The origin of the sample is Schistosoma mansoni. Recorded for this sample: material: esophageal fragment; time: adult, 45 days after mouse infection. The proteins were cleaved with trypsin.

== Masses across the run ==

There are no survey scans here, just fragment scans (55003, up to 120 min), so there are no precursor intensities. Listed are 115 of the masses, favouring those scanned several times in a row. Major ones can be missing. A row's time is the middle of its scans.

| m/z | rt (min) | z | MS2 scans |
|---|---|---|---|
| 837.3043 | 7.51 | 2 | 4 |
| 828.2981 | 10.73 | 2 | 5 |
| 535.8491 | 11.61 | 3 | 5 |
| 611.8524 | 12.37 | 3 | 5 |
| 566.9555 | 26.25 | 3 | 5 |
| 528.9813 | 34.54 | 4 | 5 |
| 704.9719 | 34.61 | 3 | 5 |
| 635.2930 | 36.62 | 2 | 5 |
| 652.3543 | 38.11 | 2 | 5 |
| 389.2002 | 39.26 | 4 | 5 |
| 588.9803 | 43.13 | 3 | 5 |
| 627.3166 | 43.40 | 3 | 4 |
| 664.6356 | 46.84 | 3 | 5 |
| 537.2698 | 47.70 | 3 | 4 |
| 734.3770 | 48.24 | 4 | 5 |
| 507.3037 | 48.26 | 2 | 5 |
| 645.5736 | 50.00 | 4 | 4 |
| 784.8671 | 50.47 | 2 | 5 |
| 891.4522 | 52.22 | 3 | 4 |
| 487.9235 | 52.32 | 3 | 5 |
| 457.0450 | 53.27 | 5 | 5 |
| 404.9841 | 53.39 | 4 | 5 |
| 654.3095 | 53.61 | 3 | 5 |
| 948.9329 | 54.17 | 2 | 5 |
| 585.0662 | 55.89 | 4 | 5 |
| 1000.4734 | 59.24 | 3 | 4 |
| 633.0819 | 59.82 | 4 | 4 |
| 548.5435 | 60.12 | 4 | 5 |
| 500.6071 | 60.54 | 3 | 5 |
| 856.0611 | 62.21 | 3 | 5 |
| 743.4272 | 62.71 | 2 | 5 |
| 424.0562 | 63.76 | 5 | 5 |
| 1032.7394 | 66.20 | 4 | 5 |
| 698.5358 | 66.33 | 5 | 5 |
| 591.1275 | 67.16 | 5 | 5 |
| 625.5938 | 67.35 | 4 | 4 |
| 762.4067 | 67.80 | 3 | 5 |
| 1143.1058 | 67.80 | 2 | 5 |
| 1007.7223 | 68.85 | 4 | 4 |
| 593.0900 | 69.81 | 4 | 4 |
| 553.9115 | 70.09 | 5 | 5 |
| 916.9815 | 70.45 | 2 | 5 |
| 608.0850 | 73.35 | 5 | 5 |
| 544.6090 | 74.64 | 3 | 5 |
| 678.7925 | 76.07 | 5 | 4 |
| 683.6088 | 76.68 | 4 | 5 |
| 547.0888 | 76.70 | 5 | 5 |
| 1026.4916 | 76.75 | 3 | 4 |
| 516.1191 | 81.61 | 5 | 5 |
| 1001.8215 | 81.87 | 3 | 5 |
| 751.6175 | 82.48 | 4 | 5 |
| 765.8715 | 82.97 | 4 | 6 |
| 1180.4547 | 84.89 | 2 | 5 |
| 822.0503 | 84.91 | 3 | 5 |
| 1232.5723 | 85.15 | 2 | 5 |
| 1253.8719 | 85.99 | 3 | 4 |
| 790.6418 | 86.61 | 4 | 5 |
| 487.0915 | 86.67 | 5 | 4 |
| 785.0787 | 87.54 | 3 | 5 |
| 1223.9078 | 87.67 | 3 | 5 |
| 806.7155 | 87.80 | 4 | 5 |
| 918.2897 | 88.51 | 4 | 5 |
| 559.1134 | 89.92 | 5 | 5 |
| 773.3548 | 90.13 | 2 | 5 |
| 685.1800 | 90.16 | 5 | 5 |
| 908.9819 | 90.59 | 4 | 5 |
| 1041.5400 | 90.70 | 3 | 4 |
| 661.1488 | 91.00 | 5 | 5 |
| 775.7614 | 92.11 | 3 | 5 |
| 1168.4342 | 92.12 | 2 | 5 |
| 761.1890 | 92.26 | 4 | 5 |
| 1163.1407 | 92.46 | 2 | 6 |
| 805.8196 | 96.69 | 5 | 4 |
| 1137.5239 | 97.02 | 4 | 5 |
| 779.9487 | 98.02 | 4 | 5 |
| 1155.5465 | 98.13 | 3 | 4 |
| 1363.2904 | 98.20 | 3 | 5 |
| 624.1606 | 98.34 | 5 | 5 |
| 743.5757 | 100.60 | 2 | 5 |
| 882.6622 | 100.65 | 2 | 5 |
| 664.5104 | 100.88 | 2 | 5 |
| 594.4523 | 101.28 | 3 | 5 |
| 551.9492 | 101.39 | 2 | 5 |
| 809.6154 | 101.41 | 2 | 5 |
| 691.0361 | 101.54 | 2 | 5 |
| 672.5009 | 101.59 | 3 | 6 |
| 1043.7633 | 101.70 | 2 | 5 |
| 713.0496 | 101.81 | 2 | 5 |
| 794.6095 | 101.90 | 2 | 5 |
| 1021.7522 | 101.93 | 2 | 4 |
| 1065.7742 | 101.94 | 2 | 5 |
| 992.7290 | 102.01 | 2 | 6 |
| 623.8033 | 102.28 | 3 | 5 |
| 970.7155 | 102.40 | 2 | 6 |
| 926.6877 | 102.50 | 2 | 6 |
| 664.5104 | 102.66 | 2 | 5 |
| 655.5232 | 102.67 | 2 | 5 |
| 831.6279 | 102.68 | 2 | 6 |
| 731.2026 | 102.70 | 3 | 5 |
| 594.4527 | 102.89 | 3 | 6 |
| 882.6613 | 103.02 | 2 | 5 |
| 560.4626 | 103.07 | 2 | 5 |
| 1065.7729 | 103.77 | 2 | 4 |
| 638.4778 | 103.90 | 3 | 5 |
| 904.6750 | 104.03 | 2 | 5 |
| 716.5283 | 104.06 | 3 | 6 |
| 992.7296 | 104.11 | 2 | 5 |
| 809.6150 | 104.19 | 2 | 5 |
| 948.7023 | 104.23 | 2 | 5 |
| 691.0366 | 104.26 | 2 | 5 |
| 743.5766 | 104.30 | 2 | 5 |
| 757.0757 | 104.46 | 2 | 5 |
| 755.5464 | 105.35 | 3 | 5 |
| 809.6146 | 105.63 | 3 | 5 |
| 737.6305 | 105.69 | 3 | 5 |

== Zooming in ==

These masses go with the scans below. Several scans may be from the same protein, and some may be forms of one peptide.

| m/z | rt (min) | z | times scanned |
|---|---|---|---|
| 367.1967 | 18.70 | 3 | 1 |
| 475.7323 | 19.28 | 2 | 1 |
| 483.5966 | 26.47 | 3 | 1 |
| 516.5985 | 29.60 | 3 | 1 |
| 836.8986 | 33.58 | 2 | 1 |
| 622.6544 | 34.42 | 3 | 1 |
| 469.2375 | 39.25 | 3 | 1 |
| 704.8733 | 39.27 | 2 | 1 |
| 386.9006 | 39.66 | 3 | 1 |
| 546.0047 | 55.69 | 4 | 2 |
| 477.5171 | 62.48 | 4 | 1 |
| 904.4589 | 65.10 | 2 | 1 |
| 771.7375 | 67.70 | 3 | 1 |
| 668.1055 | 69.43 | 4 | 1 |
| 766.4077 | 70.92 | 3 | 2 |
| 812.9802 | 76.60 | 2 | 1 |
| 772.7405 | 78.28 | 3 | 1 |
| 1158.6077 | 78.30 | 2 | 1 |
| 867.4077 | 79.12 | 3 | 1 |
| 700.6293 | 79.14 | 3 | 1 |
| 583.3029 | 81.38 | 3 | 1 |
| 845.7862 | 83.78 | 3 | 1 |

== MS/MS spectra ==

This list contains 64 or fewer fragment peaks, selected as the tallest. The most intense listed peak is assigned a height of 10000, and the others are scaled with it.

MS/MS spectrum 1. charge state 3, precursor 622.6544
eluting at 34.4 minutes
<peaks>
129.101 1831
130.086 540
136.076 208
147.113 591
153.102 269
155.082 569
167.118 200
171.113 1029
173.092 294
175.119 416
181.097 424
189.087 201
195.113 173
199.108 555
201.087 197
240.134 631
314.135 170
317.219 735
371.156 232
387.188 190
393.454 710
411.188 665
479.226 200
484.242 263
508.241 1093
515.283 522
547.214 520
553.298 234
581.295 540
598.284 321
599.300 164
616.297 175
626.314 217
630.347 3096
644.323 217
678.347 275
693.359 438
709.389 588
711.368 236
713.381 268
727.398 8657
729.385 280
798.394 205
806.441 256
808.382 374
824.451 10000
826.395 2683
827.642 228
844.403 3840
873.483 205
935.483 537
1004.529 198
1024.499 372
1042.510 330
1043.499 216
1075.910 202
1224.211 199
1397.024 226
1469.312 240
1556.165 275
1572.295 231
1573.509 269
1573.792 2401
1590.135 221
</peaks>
Ion assignments: 147.113 y1, 317.219 y3, 630.347 y6, 727.398 y7, 824.451 y8, 201.087 b2, 616.297 b6, 729.385 b7, 844.403 b8, 1042.510 b10, 129.101 y1-H2O, 130.086 y1-NH3, 515.283 y5-H2O, 709.389 y7-H2O, 806.441 y8-H2O, 1004.529 y10-H2O, 598.284 b6-H2O, 711.368 b7-H2O, 826.395 b8-H2O, 1024.499 b10-H2O, 173.092 a2, 167.118 PP-CO internal, 171.113 GI internal, 181.097 PT-H2O internal, 195.113 PP internal, 199.108 PT internal, 314.135 DPT internal, 371.156 PTDG internal, 387.188 GTLD internal, 411.188 DPTP internal, 484.242 PTDGI internal, 508.241 PPPTD internal, 581.295 PPTDGI internal
Proposed peptide: EAEKGTLDPTPPPTDGIK
Probability: 0.99
Alternatives: none
Protein: 26S proteasome regulatory subunit 8 (A0A3Q0KKA3)

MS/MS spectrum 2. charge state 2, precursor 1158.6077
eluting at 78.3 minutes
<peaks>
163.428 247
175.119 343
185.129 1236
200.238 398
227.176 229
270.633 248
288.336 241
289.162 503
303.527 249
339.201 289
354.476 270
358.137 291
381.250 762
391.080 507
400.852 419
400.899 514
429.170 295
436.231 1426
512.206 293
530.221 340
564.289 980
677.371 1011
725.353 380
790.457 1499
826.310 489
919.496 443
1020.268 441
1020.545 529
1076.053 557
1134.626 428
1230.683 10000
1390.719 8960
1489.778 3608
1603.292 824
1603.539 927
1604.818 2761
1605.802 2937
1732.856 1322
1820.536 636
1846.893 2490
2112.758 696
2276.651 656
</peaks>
Ion assignments: 175.119 y1, 289.162 y2, 436.231 y3, 564.289 y4, 677.371 y5, 790.457 y6, 919.496 y7, 1020.545 y8, 1230.683 y10, 1390.719 y11, 1489.778 y12, 1604.818 y13, 1732.856 y14, 1846.893 y15, 185.129 b2, 381.250 b4-H2O, 227.176 IL internal, 358.137 NQD internal, 429.170 ANQD internal
Proposed peptide: AILTANQDVC[Carbamidomethyl]PLTELLQFNR
Probability: 0.99
Alternatives: none
Protein: HTH La-type RNA-binding domain-containing protein (A0A3Q0KII0)

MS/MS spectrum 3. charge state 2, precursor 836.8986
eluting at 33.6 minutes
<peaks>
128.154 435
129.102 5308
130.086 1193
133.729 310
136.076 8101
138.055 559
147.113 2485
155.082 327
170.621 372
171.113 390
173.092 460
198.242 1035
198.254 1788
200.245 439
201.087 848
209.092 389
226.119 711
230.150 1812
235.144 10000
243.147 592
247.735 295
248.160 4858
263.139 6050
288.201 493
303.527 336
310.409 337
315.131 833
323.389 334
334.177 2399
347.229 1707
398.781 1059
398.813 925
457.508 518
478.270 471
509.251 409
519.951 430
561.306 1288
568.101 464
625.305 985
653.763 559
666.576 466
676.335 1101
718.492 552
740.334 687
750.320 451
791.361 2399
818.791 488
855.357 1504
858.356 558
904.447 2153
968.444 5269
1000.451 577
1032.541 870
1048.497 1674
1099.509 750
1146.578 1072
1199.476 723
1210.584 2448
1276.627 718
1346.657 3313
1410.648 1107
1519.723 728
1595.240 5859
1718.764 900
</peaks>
Ion assignments: 147.113 y1, 248.160 y2, 347.229 y3, 478.270 y4, 625.305 y5, 740.334 y6, 855.357 y7, 968.444 y8, 1210.584 y10, 1410.648 y12, 263.139 b2, 334.177 b3, 1048.497 b9, 129.102 y1-H2O, 130.086 y1-NH3, 230.150 y2-H2O, 561.306 y5-CH4SO, 676.335 y6-CH4SO, 791.361 y7-CH4SO, 904.447 y8-CH4SO, 1032.541 y9-CH4SO, 1146.578 y10-CH4SO, 1346.657 y12-CH4SO, 235.144 a2, 171.113 VA internal, 173.092 AE-CO internal, 201.087 AE internal, 243.147 NK internal, 315.131 AEN internal, 136.076 immonium Y
Proposed peptide: YVAENKLDDM[Oxidation]MVTK
Probability: 0.95
Alternatives: none
Protein: Sm 20.8 (Sm 20.8, P91804)

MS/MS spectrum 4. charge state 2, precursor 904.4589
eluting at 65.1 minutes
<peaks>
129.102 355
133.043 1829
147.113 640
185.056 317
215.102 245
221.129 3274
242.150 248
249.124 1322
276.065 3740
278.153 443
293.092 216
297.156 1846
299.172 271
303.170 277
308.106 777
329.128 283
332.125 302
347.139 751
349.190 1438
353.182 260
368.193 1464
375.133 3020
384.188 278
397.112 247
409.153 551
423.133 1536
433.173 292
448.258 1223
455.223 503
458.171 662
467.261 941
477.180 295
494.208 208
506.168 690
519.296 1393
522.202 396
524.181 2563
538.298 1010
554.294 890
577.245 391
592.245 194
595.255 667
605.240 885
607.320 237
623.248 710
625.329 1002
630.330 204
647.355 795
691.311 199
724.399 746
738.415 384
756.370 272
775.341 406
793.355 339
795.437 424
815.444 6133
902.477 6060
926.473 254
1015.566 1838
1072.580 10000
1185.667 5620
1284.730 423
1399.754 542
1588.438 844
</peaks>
Ion assignments: 147.113 y1, 278.153 y2, 349.190 y3, 448.258 y4, 519.296 y5, 647.355 y6, 815.444 y8, 902.477 y9, 1015.566 y10, 1072.580 y11, 1185.667 y12, 1284.730 y13, 1399.754 y14, 249.124 b2, 409.153 b3, 524.181 b4, 623.248 b5, 793.355 b7, 129.102 y1-H2O, 630.330 y6-NH3, 506.168 b4-H2O, 605.240 b5-H2O, 775.341 b7-H2O, 221.129 a2, 595.255 a5, 215.102 DV internal, 242.150 AVA internal, 276.065 C[Carbamidomethyl]D internal, 297.156 PAQ internal, 299.172 QAV internal, 308.106 FC[Carbamidomethyl] internal, 368.193 PAQA internal, 375.133 C[Carbamidomethyl]DV internal, 384.188 SPAQ internal, 423.133 FC[Carbamidomethyl]D internal, 467.261 PAQAV internal, 522.202 FC[Carbamidomethyl]DV internal, 538.298 PAQAVA internal, 133.043 immonium C(cam)
Proposed peptide: TFC[Carbamidomethyl]DVLGLSPAQAVAMK
Probability: 0.99
Alternatives: none
Protein: Sm 20.8 (Sm 20.8, P91804)

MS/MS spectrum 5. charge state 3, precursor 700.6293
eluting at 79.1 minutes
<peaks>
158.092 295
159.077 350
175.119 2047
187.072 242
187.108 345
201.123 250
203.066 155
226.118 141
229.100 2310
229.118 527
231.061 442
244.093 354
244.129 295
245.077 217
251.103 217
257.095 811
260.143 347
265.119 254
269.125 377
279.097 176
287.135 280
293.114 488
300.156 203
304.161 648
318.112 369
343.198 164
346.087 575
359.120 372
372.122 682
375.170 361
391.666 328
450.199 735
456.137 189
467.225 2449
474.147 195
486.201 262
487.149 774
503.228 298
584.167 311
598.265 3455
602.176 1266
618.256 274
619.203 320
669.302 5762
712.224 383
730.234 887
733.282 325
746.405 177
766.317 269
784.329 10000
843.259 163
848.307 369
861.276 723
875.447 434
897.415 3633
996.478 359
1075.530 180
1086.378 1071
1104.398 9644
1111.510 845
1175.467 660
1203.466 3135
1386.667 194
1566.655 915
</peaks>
Ion assignments: 175.119 y1, 304.161 y2, 467.225 y3, 598.265 y4, 669.302 y5, 784.329 y6, 897.415 y7, 996.478 y8, 1111.510 y9, 257.095 b2, 372.122 b3, 487.149 b4, 602.176 b5, 730.234 b6, 861.276 b7, 1104.398 b9, 1203.466 b10, 158.092 y1-NH3, 287.135 y2-NH3, 450.199 y3-NH3, 766.317 y6-H2O, 584.167 b5-H2O, 712.224 b6-H2O, 843.259 b7-H2O, 1086.378 b9-H2O, 229.100 a2, 1175.467 a10, 159.077 DA-CO internal, 187.072 DA internal, 201.123 LD-CO internal, 203.066 DD-CO internal, 229.118 LD internal, 231.061 DD internal, 244.093 DQ internal, 244.129 KD internal, 260.143 MK internal, 265.119 YE-CO internal, 293.114 YE internal, 300.156 IDA internal, 318.112 DAM internal, 343.198 KDV internal, 346.087 DDD internal, 359.120 DDQ internal, 375.170 MKD internal, 474.147 DDDQ internal, 503.228 DQMK internal
Proposed peptide: C[Pyro-carbamidomethyl]LDDDQMKDVIDAMYER
Probability: 0.75
Alternatives: other - 0.25
Protein: cAMP-dependent protein kinase type II regulatory subunit (G4LV34), if the peptide is right

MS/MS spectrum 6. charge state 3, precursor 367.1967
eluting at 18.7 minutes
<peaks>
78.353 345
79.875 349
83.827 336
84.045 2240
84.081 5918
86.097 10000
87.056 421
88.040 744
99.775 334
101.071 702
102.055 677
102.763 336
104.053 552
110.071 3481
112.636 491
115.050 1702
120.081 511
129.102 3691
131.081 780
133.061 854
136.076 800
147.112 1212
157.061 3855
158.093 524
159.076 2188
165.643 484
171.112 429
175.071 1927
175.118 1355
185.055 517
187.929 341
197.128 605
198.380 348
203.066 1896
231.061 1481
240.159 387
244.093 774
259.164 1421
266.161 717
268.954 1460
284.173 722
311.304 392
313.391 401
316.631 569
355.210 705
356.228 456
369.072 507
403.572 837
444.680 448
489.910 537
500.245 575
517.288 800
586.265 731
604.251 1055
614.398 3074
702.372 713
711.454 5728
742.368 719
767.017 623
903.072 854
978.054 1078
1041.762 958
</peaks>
Ion assignments: 147.112 y1, 614.398 y5, 711.454 y6, 356.228 y6^2, 203.066 b2, 129.102 y1-H2O, 185.055 b2-H2O, 175.071 a2, 355.210 PTR internal, 84.081 immonium K-NH3, 86.097 immonium L/I, 88.040 immonium D
Proposed peptide: SDDAPTRPIK
Probability: 0.90
Alternatives: none
Protein: HTH La-type RNA-binding domain-containing protein (A0A3Q0KII0)

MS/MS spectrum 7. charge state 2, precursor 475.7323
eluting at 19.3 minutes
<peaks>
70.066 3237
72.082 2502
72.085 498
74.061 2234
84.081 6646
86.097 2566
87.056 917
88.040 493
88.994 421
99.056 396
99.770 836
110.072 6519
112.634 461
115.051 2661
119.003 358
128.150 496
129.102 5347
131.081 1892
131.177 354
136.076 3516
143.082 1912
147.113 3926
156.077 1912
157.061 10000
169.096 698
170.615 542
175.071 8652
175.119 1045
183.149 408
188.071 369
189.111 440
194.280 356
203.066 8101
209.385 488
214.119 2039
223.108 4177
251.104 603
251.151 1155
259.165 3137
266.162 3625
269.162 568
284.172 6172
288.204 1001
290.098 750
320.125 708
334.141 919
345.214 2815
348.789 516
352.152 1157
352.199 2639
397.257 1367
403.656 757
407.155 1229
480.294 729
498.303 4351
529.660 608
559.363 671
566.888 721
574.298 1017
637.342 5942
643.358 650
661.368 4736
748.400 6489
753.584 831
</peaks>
Ion assignments: 147.113 y1, 284.172 y2, 397.257 y3, 498.303 y4, 661.368 y5, 748.400 y6, 203.066 b2, 290.098 b3, 129.102 y1-H2O, 266.162 y2-H2O, 480.294 y4-H2O, 643.358 y5-H2O, 175.071 a2, 223.108 SY-CO internal, 251.104 SY internal, 251.151 LH internal, 334.141 SYT-H2O internal, 352.152 SYT internal, 352.199 TLH internal, 74.061 immonium T, 84.081 immonium K-NH3, 86.097 immonium L/I, 88.040 immonium D, 110.072 immonium H, 136.076 immonium Y
Proposed peptide: SDSYTLHK
Probability: 0.99
Alternatives: none
Protein: 26S proteasome regulatory subunit 8 (A0A3Q0KKA3)

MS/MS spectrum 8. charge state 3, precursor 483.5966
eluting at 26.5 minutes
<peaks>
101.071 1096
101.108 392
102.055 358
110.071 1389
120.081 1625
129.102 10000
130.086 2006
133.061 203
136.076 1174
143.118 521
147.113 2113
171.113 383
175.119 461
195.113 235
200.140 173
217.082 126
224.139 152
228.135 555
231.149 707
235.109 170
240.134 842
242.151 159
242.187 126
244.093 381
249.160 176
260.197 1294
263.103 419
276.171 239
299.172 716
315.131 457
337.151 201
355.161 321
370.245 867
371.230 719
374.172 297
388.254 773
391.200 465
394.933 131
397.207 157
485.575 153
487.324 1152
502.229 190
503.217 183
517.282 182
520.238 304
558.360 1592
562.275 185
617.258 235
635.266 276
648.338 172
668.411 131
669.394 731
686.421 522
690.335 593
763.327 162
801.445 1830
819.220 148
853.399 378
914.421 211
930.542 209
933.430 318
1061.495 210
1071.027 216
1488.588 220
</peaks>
Ion assignments: 147.113 y1, 260.197 y2, 388.254 y3, 487.324 y4, 558.360 y5, 686.421 y6, 801.445 y7, 276.171 b2, 391.200 b3, 520.238 b4, 648.338 b5, 129.102 y1-H2O, 130.086 y1-NH3, 242.187 y2-H2O, 370.245 y3-H2O, 371.230 y3-NH3, 669.394 y6-NH3, 374.172 b3-NH3, 502.229 b4-H2O, 503.217 b4-NH3, 101.108 a1, 299.172 QAV internal, 315.131 DQA internal, 101.071 immonium Q, 102.055 immonium E, 120.081 immonium F
Proposed peptide: KFDEKDQAVQLK
Probability: 0.99
Alternatives: none
Protein: Sm 20.8 (Sm 20.8, P91804)

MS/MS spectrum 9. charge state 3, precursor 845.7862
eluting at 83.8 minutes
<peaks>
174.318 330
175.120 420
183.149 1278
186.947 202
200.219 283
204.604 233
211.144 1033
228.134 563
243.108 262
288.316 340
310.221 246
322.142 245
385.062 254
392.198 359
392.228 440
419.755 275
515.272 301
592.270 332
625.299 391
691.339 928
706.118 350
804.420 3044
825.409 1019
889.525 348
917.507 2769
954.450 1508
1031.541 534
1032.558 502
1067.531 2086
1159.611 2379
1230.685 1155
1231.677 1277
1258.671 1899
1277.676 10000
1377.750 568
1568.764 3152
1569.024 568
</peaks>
Ion assignments: 175.120 y1, 625.299 y5, 825.409 y7, 954.450 y8, 1067.531 y9, 1277.676 y11, 691.339 b5, 804.420 b6, 917.507 b7, 1031.541 b8, 1159.611 b9, 1258.671 b10, 1230.685 a10, 183.149 PI-CO internal, 211.144 PI internal, 228.134 LN internal, 243.108 NQ internal, 322.142 SAY internal
Proposed peptide: RLYEELLNQVPILESLSAYER
Probability: 0.99
Alternatives: none
Protein: cAMP-dependent protein kinase type II regulatory subunit (G4LV34)

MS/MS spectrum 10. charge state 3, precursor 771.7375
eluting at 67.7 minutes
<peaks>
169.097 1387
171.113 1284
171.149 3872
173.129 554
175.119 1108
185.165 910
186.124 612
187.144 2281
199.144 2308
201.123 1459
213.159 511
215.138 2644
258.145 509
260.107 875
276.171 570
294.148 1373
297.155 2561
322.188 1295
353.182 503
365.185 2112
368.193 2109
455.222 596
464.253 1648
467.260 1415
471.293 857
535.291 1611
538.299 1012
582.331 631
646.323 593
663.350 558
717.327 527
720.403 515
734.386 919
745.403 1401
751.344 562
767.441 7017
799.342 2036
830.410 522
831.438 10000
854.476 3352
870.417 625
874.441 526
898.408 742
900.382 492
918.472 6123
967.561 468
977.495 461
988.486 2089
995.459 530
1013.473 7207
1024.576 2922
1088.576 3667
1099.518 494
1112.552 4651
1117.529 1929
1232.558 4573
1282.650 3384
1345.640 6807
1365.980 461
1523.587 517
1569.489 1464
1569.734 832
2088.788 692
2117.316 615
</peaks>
Ion assignments: 294.148 y2, 365.185 y3, 464.253 y4, 535.291 y5, 663.350 y6, 734.386 y7, 831.438 y8, 918.472 y9, 1088.576 y11, 215.138 b2, 1013.473 b8, 1112.552 b9, 1282.650 b11, 471.293 y5-CH4SO, 646.323 y6-NH3, 767.441 y8-CH4SO, 854.476 y9-CH4SO, 967.561 y10-CH4SO, 1024.576 y11-CH4SO, 720.403 b6-H2O, 995.459 b8-H2O, 187.144 a2, 169.097 PA internal, 171.113 LG internal, 173.129 LS-CO internal, 185.165 VL-CO internal, 201.123 LS internal, 213.159 VL internal, 258.145 GLS internal, 276.171 FK internal, 297.155 PAQ internal, 368.193 PAQA internal, 467.260 PAQAV internal, 538.299 PAQAVA internal
Proposed peptide: ITFKTFC[Carbamidomethyl]DVLGLSPAQAVAM[Oxidation]K
Probability: 0.99
Alternatives: none
Protein: Sm 20.8 (Sm 20.8, P91804)
Further peaks fit a co-eluting peptide: VVLDENEYFLFR, 2+, precursor 772.39. Ions: 175.119 y1, 199.144 b2, 322.188 y2, 745.403 y5, 874.441 y6, 988.486 y7, 1117.529 y8, 1232.558 y9, 1345.640 y10

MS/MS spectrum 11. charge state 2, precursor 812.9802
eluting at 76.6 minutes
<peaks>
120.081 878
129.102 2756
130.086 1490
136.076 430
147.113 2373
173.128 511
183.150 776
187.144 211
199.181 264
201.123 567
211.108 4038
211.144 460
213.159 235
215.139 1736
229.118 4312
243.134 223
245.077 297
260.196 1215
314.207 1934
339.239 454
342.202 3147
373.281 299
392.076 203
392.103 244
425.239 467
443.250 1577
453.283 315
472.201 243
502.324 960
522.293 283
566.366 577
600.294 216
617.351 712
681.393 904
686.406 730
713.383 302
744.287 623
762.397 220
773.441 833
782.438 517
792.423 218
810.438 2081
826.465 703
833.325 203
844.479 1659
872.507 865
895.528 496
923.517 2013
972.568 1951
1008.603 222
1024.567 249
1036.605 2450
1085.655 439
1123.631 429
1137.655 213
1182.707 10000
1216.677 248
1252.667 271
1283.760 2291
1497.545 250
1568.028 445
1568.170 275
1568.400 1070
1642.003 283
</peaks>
Ion assignments: 147.113 y1, 260.196 y2, 373.281 y3, 502.324 y4, 617.351 y5, 844.479 y7, 972.568 y8, 1085.655 y9, 1182.707 y10, 1283.760 y11, 229.118 b2, 342.202 b3, 443.250 b4, 895.528 b8, 1008.603 b9, 1123.631 b10, 1252.667 b11, 129.102 y1-H2O, 130.086 y1-NH3, 826.465 y7-H2O, 211.108 b2-H2O, 425.239 b4-H2O, 522.293 b5-H2O, 201.123 a2, 314.207 a3, 183.150 PI-CO internal, 187.144 LT-CO internal, 211.144 PI internal, 213.159 VL internal, 215.139 LT internal, 243.134 EL internal, 245.077 DE internal, 339.239 PIK internal, 453.283 PIKN internal, 472.201 NIDE internal, 566.366 PIKNI internal, 681.393 PIKNID internal
Proposed peptide: [Acetyl]-SVLTPIKNIDELLK
Probability: 0.99
Alternatives: none
Protein: Thioredoxin domain-containing protein 17 (c5482_g1_i1, A0A146MGD6)

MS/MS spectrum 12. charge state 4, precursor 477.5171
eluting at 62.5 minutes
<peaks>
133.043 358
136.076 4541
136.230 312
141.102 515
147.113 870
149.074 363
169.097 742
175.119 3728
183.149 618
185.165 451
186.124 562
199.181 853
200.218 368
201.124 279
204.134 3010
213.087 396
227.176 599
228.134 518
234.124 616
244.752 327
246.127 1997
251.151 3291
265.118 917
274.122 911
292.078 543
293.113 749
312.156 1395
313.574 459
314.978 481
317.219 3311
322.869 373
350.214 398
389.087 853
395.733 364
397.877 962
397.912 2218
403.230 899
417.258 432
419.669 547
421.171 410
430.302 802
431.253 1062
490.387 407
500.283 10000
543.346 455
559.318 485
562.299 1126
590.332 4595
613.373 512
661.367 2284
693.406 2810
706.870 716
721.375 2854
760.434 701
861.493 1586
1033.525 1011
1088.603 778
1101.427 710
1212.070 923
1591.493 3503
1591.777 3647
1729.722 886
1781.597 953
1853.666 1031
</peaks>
Ion assignments: 175.119 y1, 403.230 y3, 500.283 y4, 613.373 y5, 1033.525 y8, 251.151 b2, 562.299 b5, 661.367 b6, 760.434 b7, 312.156 PDV internal, 421.171 YEQ internal, 136.076 immonium Y
Proposed peptide: LHPDVVVIYEQLPLDR via the M+1 peak
Probability: 0.99
Alternatives: none
Protein: Sm 20.8 (Sm 20.8, P91804)

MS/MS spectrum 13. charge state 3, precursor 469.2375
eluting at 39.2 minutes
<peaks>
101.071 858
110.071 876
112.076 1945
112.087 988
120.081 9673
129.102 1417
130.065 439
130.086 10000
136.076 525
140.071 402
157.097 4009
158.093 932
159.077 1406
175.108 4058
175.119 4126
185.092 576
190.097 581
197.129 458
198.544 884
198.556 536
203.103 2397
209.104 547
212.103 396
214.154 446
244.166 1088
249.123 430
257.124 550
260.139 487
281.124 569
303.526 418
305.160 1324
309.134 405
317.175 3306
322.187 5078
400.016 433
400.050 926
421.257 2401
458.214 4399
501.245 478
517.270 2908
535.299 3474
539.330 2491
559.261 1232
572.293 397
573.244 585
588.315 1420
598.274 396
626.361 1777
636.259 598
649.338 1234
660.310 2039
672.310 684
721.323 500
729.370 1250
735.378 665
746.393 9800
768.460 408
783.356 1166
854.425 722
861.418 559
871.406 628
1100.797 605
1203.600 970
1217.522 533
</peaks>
Ion assignments: 175.119 y1, 322.187 y2, 421.257 y3, 535.299 y4, 649.338 y5, 746.393 y6, 861.418 y7, 1203.600 y9, 203.103 b2, 660.310 b5, 871.406 b7, 158.093 y1-NH3, 305.160 y2-NH3, 729.370 y6-NH3, 185.092 b2-H2O, 175.108 a2, 212.103 PN internal, 458.214 WRD internal, 559.261 TWRD internal, 112.087 immonium R-NH3, 120.081 immonium F
Proposed peptide: TTWRDPNNVFR
Probability: 0.99
Alternatives: none
Protein: Thioredoxin domain-containing protein 17 (c5482_g1_i1, A0A146MGD6)

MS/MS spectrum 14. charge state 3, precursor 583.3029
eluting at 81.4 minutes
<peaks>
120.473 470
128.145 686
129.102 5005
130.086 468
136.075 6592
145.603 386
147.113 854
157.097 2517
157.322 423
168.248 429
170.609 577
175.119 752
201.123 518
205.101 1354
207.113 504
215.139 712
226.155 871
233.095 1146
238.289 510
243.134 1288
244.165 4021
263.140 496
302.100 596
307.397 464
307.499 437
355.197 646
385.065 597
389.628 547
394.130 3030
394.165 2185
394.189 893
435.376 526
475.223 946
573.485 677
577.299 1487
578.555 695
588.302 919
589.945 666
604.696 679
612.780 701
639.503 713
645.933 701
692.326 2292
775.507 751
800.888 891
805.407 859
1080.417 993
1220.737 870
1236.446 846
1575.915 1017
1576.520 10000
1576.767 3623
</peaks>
Ion assignments: 147.113 y1, 244.165 y2, 577.299 y5, 692.326 y6, 805.407 y7, 233.095 b2, 475.223 b4, 588.302 b5, 129.102 y1-H2O, 130.086 y1-NH3, 226.155 y2-H2O, 355.197 y3-H2O, 205.101 a2
Proposed peptide: TMLELLNQLDGFEPK
Probability: 0.99
Alternatives: none
Protein: 26S proteasome regulatory subunit 8 (A0A3Q0KKA3)

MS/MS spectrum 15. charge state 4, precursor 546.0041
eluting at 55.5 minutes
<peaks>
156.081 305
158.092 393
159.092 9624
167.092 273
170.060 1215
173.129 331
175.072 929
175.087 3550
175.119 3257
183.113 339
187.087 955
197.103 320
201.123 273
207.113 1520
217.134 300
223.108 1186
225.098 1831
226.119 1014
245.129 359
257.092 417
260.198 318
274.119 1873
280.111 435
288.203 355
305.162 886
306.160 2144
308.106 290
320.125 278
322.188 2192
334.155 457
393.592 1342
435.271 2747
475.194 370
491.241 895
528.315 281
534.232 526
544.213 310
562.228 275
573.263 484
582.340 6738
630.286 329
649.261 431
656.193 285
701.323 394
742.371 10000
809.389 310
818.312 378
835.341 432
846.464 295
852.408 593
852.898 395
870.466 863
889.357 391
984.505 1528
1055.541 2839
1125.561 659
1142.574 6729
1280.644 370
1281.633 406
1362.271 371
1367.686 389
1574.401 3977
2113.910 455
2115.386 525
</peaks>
Ion assignments: 175.119 y1, 322.188 y2, 435.271 y3, 582.340 y4, 742.371 y5, 870.466 y6, 984.505 y7, 1055.541 y8, 1142.574 y9, 852.408 y14^2, 158.092 y1-NH3, 305.162 y2-NH3, 1125.561 y9-NH3, 274.119 b3-H2O, 175.072 SS internal, 197.103 SH-CO internal, 225.098 SH internal, 280.111 C[Carbamidomethyl]F-CO internal, 306.160 FW-CO internal, 308.106 C[Carbamidomethyl]F internal, 334.155 FW internal, 475.194 SYSH internal, 159.092 immonium W
Proposed peptide: GSFWSSYSHSANKC[Carbamidomethyl]FIFR
Probability: 0.99
Alternatives: none
Protein: Sm 20.8 (Sm 20.8, P91804)

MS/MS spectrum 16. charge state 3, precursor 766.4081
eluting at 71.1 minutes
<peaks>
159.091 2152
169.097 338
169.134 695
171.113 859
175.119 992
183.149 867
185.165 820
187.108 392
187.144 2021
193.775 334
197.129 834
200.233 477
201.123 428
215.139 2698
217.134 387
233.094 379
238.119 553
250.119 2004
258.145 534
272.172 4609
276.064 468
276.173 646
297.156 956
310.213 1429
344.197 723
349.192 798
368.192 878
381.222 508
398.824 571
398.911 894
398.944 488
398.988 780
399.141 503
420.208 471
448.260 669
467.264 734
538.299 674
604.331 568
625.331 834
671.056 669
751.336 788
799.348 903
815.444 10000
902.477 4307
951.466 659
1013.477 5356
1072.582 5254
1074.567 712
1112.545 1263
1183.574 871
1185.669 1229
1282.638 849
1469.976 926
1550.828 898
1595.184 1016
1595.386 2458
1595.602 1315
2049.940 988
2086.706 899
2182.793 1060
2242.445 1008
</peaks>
Compared with scan 10, the neutral mass is about 15.99 Da lighter. The peaks in common include scan 10's b2, b8 and b9. Shifted by that mass: that scan's y3 to 349.192, y4 to 448.260, y8 to 815.444, y9 to 902.477, y11 to 1072.582.
Ion assignments: 349.192 y3, 448.260 y4, 815.444 y8, 902.477 y9, 1072.582 y11, 1185.669 y12, 215.139 b2, 1013.477 b8, 1112.545 b9, 197.129 b2-H2O, 344.197 b3-H2O, 187.144 a2, 169.097 PA internal, 171.113 LG internal, 201.123 LS internal, 258.145 GLS internal, 276.064 C[Carbamidomethyl]D internal, 276.173 FK internal, 297.156 PAQ internal, 368.192 PAQA internal, 467.264 PAQAV internal, 538.299 PAQAVA internal
Proposed peptide: ITFKTFC[Carbamidomethyl]DVLGLSPAQAVAMK
Probability: 0.90
Alternatives: none
Protein: Sm 20.8 (Sm 20.8, P91804)

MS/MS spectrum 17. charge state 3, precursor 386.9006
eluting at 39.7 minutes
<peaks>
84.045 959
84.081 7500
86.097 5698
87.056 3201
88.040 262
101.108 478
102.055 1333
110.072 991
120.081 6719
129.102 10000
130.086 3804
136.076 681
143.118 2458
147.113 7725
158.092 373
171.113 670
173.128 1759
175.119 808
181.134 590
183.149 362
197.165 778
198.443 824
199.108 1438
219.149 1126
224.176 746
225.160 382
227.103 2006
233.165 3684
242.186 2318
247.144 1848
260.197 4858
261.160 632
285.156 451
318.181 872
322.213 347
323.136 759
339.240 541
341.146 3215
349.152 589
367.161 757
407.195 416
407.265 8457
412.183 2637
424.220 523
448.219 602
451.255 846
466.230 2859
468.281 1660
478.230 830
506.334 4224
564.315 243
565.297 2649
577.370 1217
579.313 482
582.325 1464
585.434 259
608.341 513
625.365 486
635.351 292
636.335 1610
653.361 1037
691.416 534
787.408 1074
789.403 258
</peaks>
Ion assignments: 147.113 y1, 260.197 y2, 407.265 y3, 506.334 y4, 577.370 y5, 691.416 y6, 242.186 b2, 339.240 b3, 468.281 b4, 582.325 b5, 653.361 b6, 129.102 y1-H2O, 130.086 y1-NH3, 224.176 b2-H2O, 225.160 b2-NH3, 322.213 b3-NH3, 451.255 b4-NH3, 564.315 b5-H2O, 565.297 b5-NH3, 635.351 b6-H2O, 636.335 b6-NH3, 318.181 b6-H2O^2, 101.108 a1, 625.365 a6, 143.118 AV-CO internal, 171.113 AV internal, 199.108 PE-CO internal, 219.149 VF-CO internal, 227.103 PE internal, 233.165 FL-CO internal, 247.144 VF internal, 261.160 FL internal, 285.156 NAV internal, 323.136 PEN-H2O internal, 341.146 PEN internal, 412.183 PENA internal, 84.045 immonium E-H2O, 84.081 immonium K-NH3, 86.097 immonium L/I, 87.056 immonium N, 102.055 immonium E, 120.081 immonium F
Proposed peptide: KLPENAVFLK
Probability: 0.99
Alternatives: none
Protein: Thioredoxin domain-containing protein 17 (c5482_g1_i1, A0A146MGD6)

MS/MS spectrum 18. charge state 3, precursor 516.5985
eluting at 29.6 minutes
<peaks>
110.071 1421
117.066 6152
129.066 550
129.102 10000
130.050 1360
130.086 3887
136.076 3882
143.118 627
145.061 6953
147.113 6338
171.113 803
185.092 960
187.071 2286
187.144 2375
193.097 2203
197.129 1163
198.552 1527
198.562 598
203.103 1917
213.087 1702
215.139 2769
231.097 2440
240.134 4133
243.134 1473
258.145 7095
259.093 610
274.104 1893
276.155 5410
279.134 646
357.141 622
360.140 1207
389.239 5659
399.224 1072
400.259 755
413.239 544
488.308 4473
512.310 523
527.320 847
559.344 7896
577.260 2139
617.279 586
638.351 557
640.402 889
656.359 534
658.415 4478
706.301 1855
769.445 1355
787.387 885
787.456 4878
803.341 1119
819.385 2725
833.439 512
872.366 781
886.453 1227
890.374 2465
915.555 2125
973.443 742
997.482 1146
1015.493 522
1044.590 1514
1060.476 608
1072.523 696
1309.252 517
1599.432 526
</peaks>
Ion assignments: 147.113 y1, 276.155 y2, 389.239 y3, 488.308 y4, 559.344 y5, 658.415 y6, 787.456 y7, 915.555 y8, 1044.590 y9, 145.061 b2, 274.104 b3, 890.374 b8, 1060.476 b10, 129.102 y1-H2O, 130.086 y1-NH3, 258.145 y2-H2O, 640.402 y6-H2O, 769.445 y7-H2O, 357.141 b4-H2O, 872.366 b8-H2O, 117.066 a2, 143.118 VA-CO internal, 171.113 VA internal, 187.071 GE internal, 203.103 ET-CO internal, 213.087 ET-H2O internal, 215.139 IE-CO internal, 231.097 ET internal, 243.134 IE internal, 259.093 EE internal, 360.140 ETE internal, 399.224 EVAV internal, 413.239 AVIE internal
Proposed peptide: SGETEEKEVAVIEK
Probability: 0.99
Alternatives: none
Protein: cAMP-dependent protein kinase type II regulatory subunit (G4LV34)

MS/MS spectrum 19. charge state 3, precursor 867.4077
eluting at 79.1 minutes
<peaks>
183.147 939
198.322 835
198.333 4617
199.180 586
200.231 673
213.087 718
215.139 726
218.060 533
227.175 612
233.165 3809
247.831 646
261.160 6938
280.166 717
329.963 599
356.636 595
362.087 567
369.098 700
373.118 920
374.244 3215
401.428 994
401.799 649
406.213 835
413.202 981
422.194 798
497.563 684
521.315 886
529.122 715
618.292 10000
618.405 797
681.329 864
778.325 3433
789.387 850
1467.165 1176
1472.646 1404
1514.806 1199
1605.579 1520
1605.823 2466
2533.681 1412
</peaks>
Ion assignments: 406.213 y3, 618.292 y5, 778.325 y6, 261.160 b2, 374.244 b3, 233.165 a2, 199.180 IL-CO internal, 213.087 PD internal, 218.060 C[Carbamidomethyl]G internal, 227.175 IL internal, 373.118 C[Carbamidomethyl]PD internal, 413.202 PLSD internal, 521.315 FILF internal
Proposed peptide: IFILFC[Carbamidomethyl]GTPLSDGTNWC[Carbamidomethyl]PDC[Carbamidomethyl]VK
Probability: 0.60
Alternatives: other - 0.40
Protein: Thioredoxin domain-containing protein 17 (c5482_g1_i1, A0A146MGD6), if the peptide is right

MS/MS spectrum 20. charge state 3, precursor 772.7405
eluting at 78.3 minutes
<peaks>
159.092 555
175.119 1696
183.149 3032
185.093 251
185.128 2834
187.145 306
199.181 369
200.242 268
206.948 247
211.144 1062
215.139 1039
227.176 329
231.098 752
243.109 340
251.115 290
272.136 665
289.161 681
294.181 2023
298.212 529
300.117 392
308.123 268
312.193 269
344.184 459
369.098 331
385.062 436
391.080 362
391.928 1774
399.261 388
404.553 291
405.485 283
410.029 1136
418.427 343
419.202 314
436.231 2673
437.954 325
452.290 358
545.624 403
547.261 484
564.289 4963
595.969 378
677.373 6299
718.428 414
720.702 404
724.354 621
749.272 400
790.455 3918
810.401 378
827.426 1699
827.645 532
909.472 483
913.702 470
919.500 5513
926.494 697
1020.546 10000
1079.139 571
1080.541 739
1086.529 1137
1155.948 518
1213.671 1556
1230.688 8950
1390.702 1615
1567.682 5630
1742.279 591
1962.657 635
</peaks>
Same neutral mass as scan 2, at another charge and at about the same time. Recurring here: that scan's y3, y4, y5, y6, y7, y8, y10 and y11.
Ion assignments: 175.119 y1, 289.161 y2, 436.231 y3, 564.289 y4, 677.373 y5, 790.455 y6, 919.500 y7, 1020.546 y8, 1230.688 y10, 1390.702 y11, 185.128 b2, 298.212 b3, 399.261 b4, 827.426 b8, 926.494 b9, 1086.529 b10, 272.136 y2-NH3, 419.202 y3-NH3, 547.261 y4-NH3, 452.290 b5-H2O, 810.401 b8-NH3, 909.472 b9-NH3, 183.149 PL-CO internal, 187.145 LT-CO internal, 199.181 IL-CO internal, 211.144 PL internal, 215.139 LT internal, 227.176 IL internal, 231.098 TE internal, 243.109 NQ internal, 294.181 PLT-H2O internal, 312.193 PLT internal, 344.184 LTE internal
Proposed peptide: AILTANQDVC[Carbamidomethyl]PLTELLQFNR
Probability: 0.99
Alternatives: none
Protein: HTH La-type RNA-binding domain-containing protein (A0A3Q0KII0)

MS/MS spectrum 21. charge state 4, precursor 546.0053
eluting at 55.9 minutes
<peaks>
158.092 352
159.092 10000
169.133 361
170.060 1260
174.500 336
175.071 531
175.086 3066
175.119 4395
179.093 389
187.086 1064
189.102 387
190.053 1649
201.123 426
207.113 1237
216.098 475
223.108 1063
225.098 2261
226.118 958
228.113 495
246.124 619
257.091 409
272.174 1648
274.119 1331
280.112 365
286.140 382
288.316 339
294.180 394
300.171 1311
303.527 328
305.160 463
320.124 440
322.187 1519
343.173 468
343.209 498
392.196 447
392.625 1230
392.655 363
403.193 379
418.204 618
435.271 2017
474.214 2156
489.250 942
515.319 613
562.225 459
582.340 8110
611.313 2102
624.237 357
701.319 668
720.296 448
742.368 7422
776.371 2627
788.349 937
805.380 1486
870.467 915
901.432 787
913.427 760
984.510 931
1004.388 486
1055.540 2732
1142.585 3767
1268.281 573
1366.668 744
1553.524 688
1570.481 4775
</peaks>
The same precursor as scan 15 and at about the same time. The peaks in common include that scan's y2, y3, y4, y5, y6, y7, y8 and y9.
Ion assignments: 175.119 y1, 322.187 y2, 435.271 y3, 582.340 y4, 742.368 y5, 870.467 y6, 984.510 y7, 1055.540 y8, 1142.585 y9, 1366.668 y11, 158.092 y1-NH3, 305.160 y2-NH3, 274.119 b3-H2O, 175.071 SS internal, 225.098 SH internal, 474.214 ANKC[Carbamidomethyl] internal, 159.092 immonium W
Proposed peptide: GSFWSSYSHSANKC[Carbamidomethyl]FIFR
Probability: 0.99
Alternatives: none
Protein: Sm 20.8 (Sm 20.8, P91804)

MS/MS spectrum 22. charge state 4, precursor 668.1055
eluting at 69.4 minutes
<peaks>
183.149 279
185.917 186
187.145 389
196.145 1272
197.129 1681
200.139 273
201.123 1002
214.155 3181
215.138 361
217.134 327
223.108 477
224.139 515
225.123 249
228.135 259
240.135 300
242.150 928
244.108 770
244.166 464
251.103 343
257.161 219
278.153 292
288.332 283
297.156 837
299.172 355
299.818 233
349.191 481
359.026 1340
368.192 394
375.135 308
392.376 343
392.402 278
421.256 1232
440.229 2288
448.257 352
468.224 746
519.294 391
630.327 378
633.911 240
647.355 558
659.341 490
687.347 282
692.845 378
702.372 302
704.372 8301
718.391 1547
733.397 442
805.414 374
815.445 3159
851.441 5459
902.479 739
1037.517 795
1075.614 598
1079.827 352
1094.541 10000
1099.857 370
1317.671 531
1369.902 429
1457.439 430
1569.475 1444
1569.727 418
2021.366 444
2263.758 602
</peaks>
Ion assignments: 278.153 y2, 349.191 y3, 448.257 y4, 519.294 y5, 647.355 y6, 718.391 y7, 815.445 y8, 902.479 y9, 733.397 b7, 692.845 b12^2, 630.327 y6-NH3
Proposed peptide: GTGRITFKTFC[Carbamidomethyl]DVLGLSPAQAVAMK via the M+1 peak
Probability: 0.90
Alternatives: none
Protein: Sm 20.8 (Sm 20.8, P91804)

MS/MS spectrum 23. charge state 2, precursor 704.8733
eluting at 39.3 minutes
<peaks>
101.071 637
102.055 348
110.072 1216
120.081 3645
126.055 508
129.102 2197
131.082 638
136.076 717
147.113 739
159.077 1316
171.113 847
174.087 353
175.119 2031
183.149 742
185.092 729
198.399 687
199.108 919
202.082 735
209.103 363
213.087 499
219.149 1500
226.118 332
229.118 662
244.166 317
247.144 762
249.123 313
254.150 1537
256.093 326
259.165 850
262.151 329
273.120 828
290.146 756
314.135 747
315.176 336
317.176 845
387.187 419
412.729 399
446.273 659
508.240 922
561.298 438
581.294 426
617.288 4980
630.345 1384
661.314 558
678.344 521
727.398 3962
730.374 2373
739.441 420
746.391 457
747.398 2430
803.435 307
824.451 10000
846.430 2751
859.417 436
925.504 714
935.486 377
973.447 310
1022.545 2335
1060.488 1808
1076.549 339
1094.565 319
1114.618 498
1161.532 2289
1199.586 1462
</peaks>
Compared with scan 1, the neutral mass is about 457.21 Da lighter. The peaks in common include that scan's y1, y6, y7 and y8. Moved by the same mass: scan 1's b8 to 387.187 (b4 here).
Ion assignments: 147.113 y1, 630.345 y6, 727.398 y7, 824.451 y8, 412.729 y8^2, 925.504 y9, 1022.545 y10, 159.077 b2, 387.187 b4, 129.102 y1-H2O, 254.150 b3-H2O, 131.082 a2, 244.166 a3, 314.135 DPT internal, 508.240 PPPTD internal, 581.294 PPTDGI internal
Proposed peptide: GTLDPTPPPTDGIK
Probability: 0.99
Alternatives: none
Protein: 26S proteasome regulatory subunit 8 (A0A3Q0KKA3)

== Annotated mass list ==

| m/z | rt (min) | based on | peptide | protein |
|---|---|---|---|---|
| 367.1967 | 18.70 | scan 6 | SDDAPTRPIK | HTH La-type RNA-binding domain-containing protein (A0A3Q0KII0) |
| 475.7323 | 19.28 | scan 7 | SDSYTLHK | 26S proteasome regulatory subunit 8 (A0A3Q0KKA3) |
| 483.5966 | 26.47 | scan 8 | KFDEKDQAVQLK | Sm 20.8 |
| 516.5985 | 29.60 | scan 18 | SGETEEKEVAVIEK | cAMP-dependent protein kinase type II regulatory subunit (G4LV34) |
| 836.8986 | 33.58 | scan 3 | YVAENKLDDM[Oxidation]MVTK | Sm 20.8 |
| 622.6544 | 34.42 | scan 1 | EAEKGTLDPTPPPTDGIK | 26S proteasome regulatory subunit 8 (A0A3Q0KKA3) |
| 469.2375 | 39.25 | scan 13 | TTWRDPNNVFR | Thioredoxin domain-containing protein 17 (A0A146MGD6) |
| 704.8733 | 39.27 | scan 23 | GTLDPTPPPTDGIK | 26S proteasome regulatory subunit 8 (A0A3Q0KKA3) |
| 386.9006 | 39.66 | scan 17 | KLPENAVFLK | Thioredoxin domain-containing protein 17 (A0A146MGD6) |
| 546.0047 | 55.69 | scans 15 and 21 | GSFWSSYSHSANKC[Carbamidomethyl]FIFR | Sm 20.8 |
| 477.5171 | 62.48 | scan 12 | LHPDVVVIYEQLPLDR via the M+1 peak | Sm 20.8 |
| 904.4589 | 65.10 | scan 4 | TFC[Carbamidomethyl]DVLGLSPAQAVAMK | Sm 20.8 |
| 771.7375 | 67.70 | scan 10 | ITFKTFC[Carbamidomethyl]DVLGLSPAQAVAM[Oxidation]K | Sm 20.8 |
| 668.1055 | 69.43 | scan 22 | GTGRITFKTFC[Carbamidomethyl]DVLGLSPAQAVAMK via the M+1 peak | Sm 20.8 |
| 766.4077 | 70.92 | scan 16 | ITFKTFC[Carbamidomethyl]DVLGLSPAQAVAMK | Sm 20.8 |
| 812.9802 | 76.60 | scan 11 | [Acetyl]-SVLTPIKNIDELLK | Thioredoxin domain-containing protein 17 (A0A146MGD6) |
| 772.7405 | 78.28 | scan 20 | AILTANQDVC[Carbamidomethyl]PLTELLQFNR | HTH La-type RNA-binding domain-containing protein (A0A3Q0KII0) |
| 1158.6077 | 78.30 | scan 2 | AILTANQDVC[Carbamidomethyl]PLTELLQFNR | HTH La-type RNA-binding domain-containing protein (A0A3Q0KII0) |
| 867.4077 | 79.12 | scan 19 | IFILFC[Carbamidomethyl]GTPLSDGTNWC[Carbamidomethyl]PDC[Carbamidomethyl]VK (uncertain) | Thioredoxin domain-containing protein 17 (A0A146MGD6), if the peptide is right |
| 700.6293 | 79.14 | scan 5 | C[Pyro-carbamidomethyl]LDDDQMKDVIDAMYER (uncertain) | cAMP-dependent protein kinase type II regulatory subunit (G4LV34), if the peptide is right |
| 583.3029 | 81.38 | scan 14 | TMLELLNQLDGFEPK | 26S proteasome regulatory subunit 8 (A0A3Q0KKA3) |
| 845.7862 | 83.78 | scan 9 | RLYEELLNQVPILESLSAYER | cAMP-dependent protein kinase type II regulatory subunit (G4LV34) |

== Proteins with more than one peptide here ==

- Scans 1, 7, 14 and 23: 4 peptides of 26S proteasome regulatory subunit 8 (A0A3Q0KKA3). These scans cover residues 28-45, 142-149 and 296-310 of its 430 residues.
- Scans 2, 6 and 20: 2 peptides of HTH La-type RNA-binding domain-containing protein (A0A3Q0KII0). These scans cover residues 492-501 and 555-574 of its 1055 residues.
- Scans 3, 4, 8, 10, 12, 15, 16, 21 and 22: 7 peptides of Sm 20.8 (Sm 20.8, P91804). These scans cover residues 27-40, 49-73, 84-99, 116-127 and 145-162 of its 181 residues.
- Scans 9 and 18: 2 peptides of cAMP-dependent protein kinase type II regulatory subunit (G4LV34). These scans cover residues 230-250 and 293-306 of its 378 residues. Scan 5 may belong here too.
- Scans 11, 13 and 17: 3 peptides of Thioredoxin domain-containing protein 17 (c5482_g1_i1, A0A146MGD6). These scans cover residues 2-15, 57-66 and 73-83 of its 122 residues. Scan 19 may belong here too.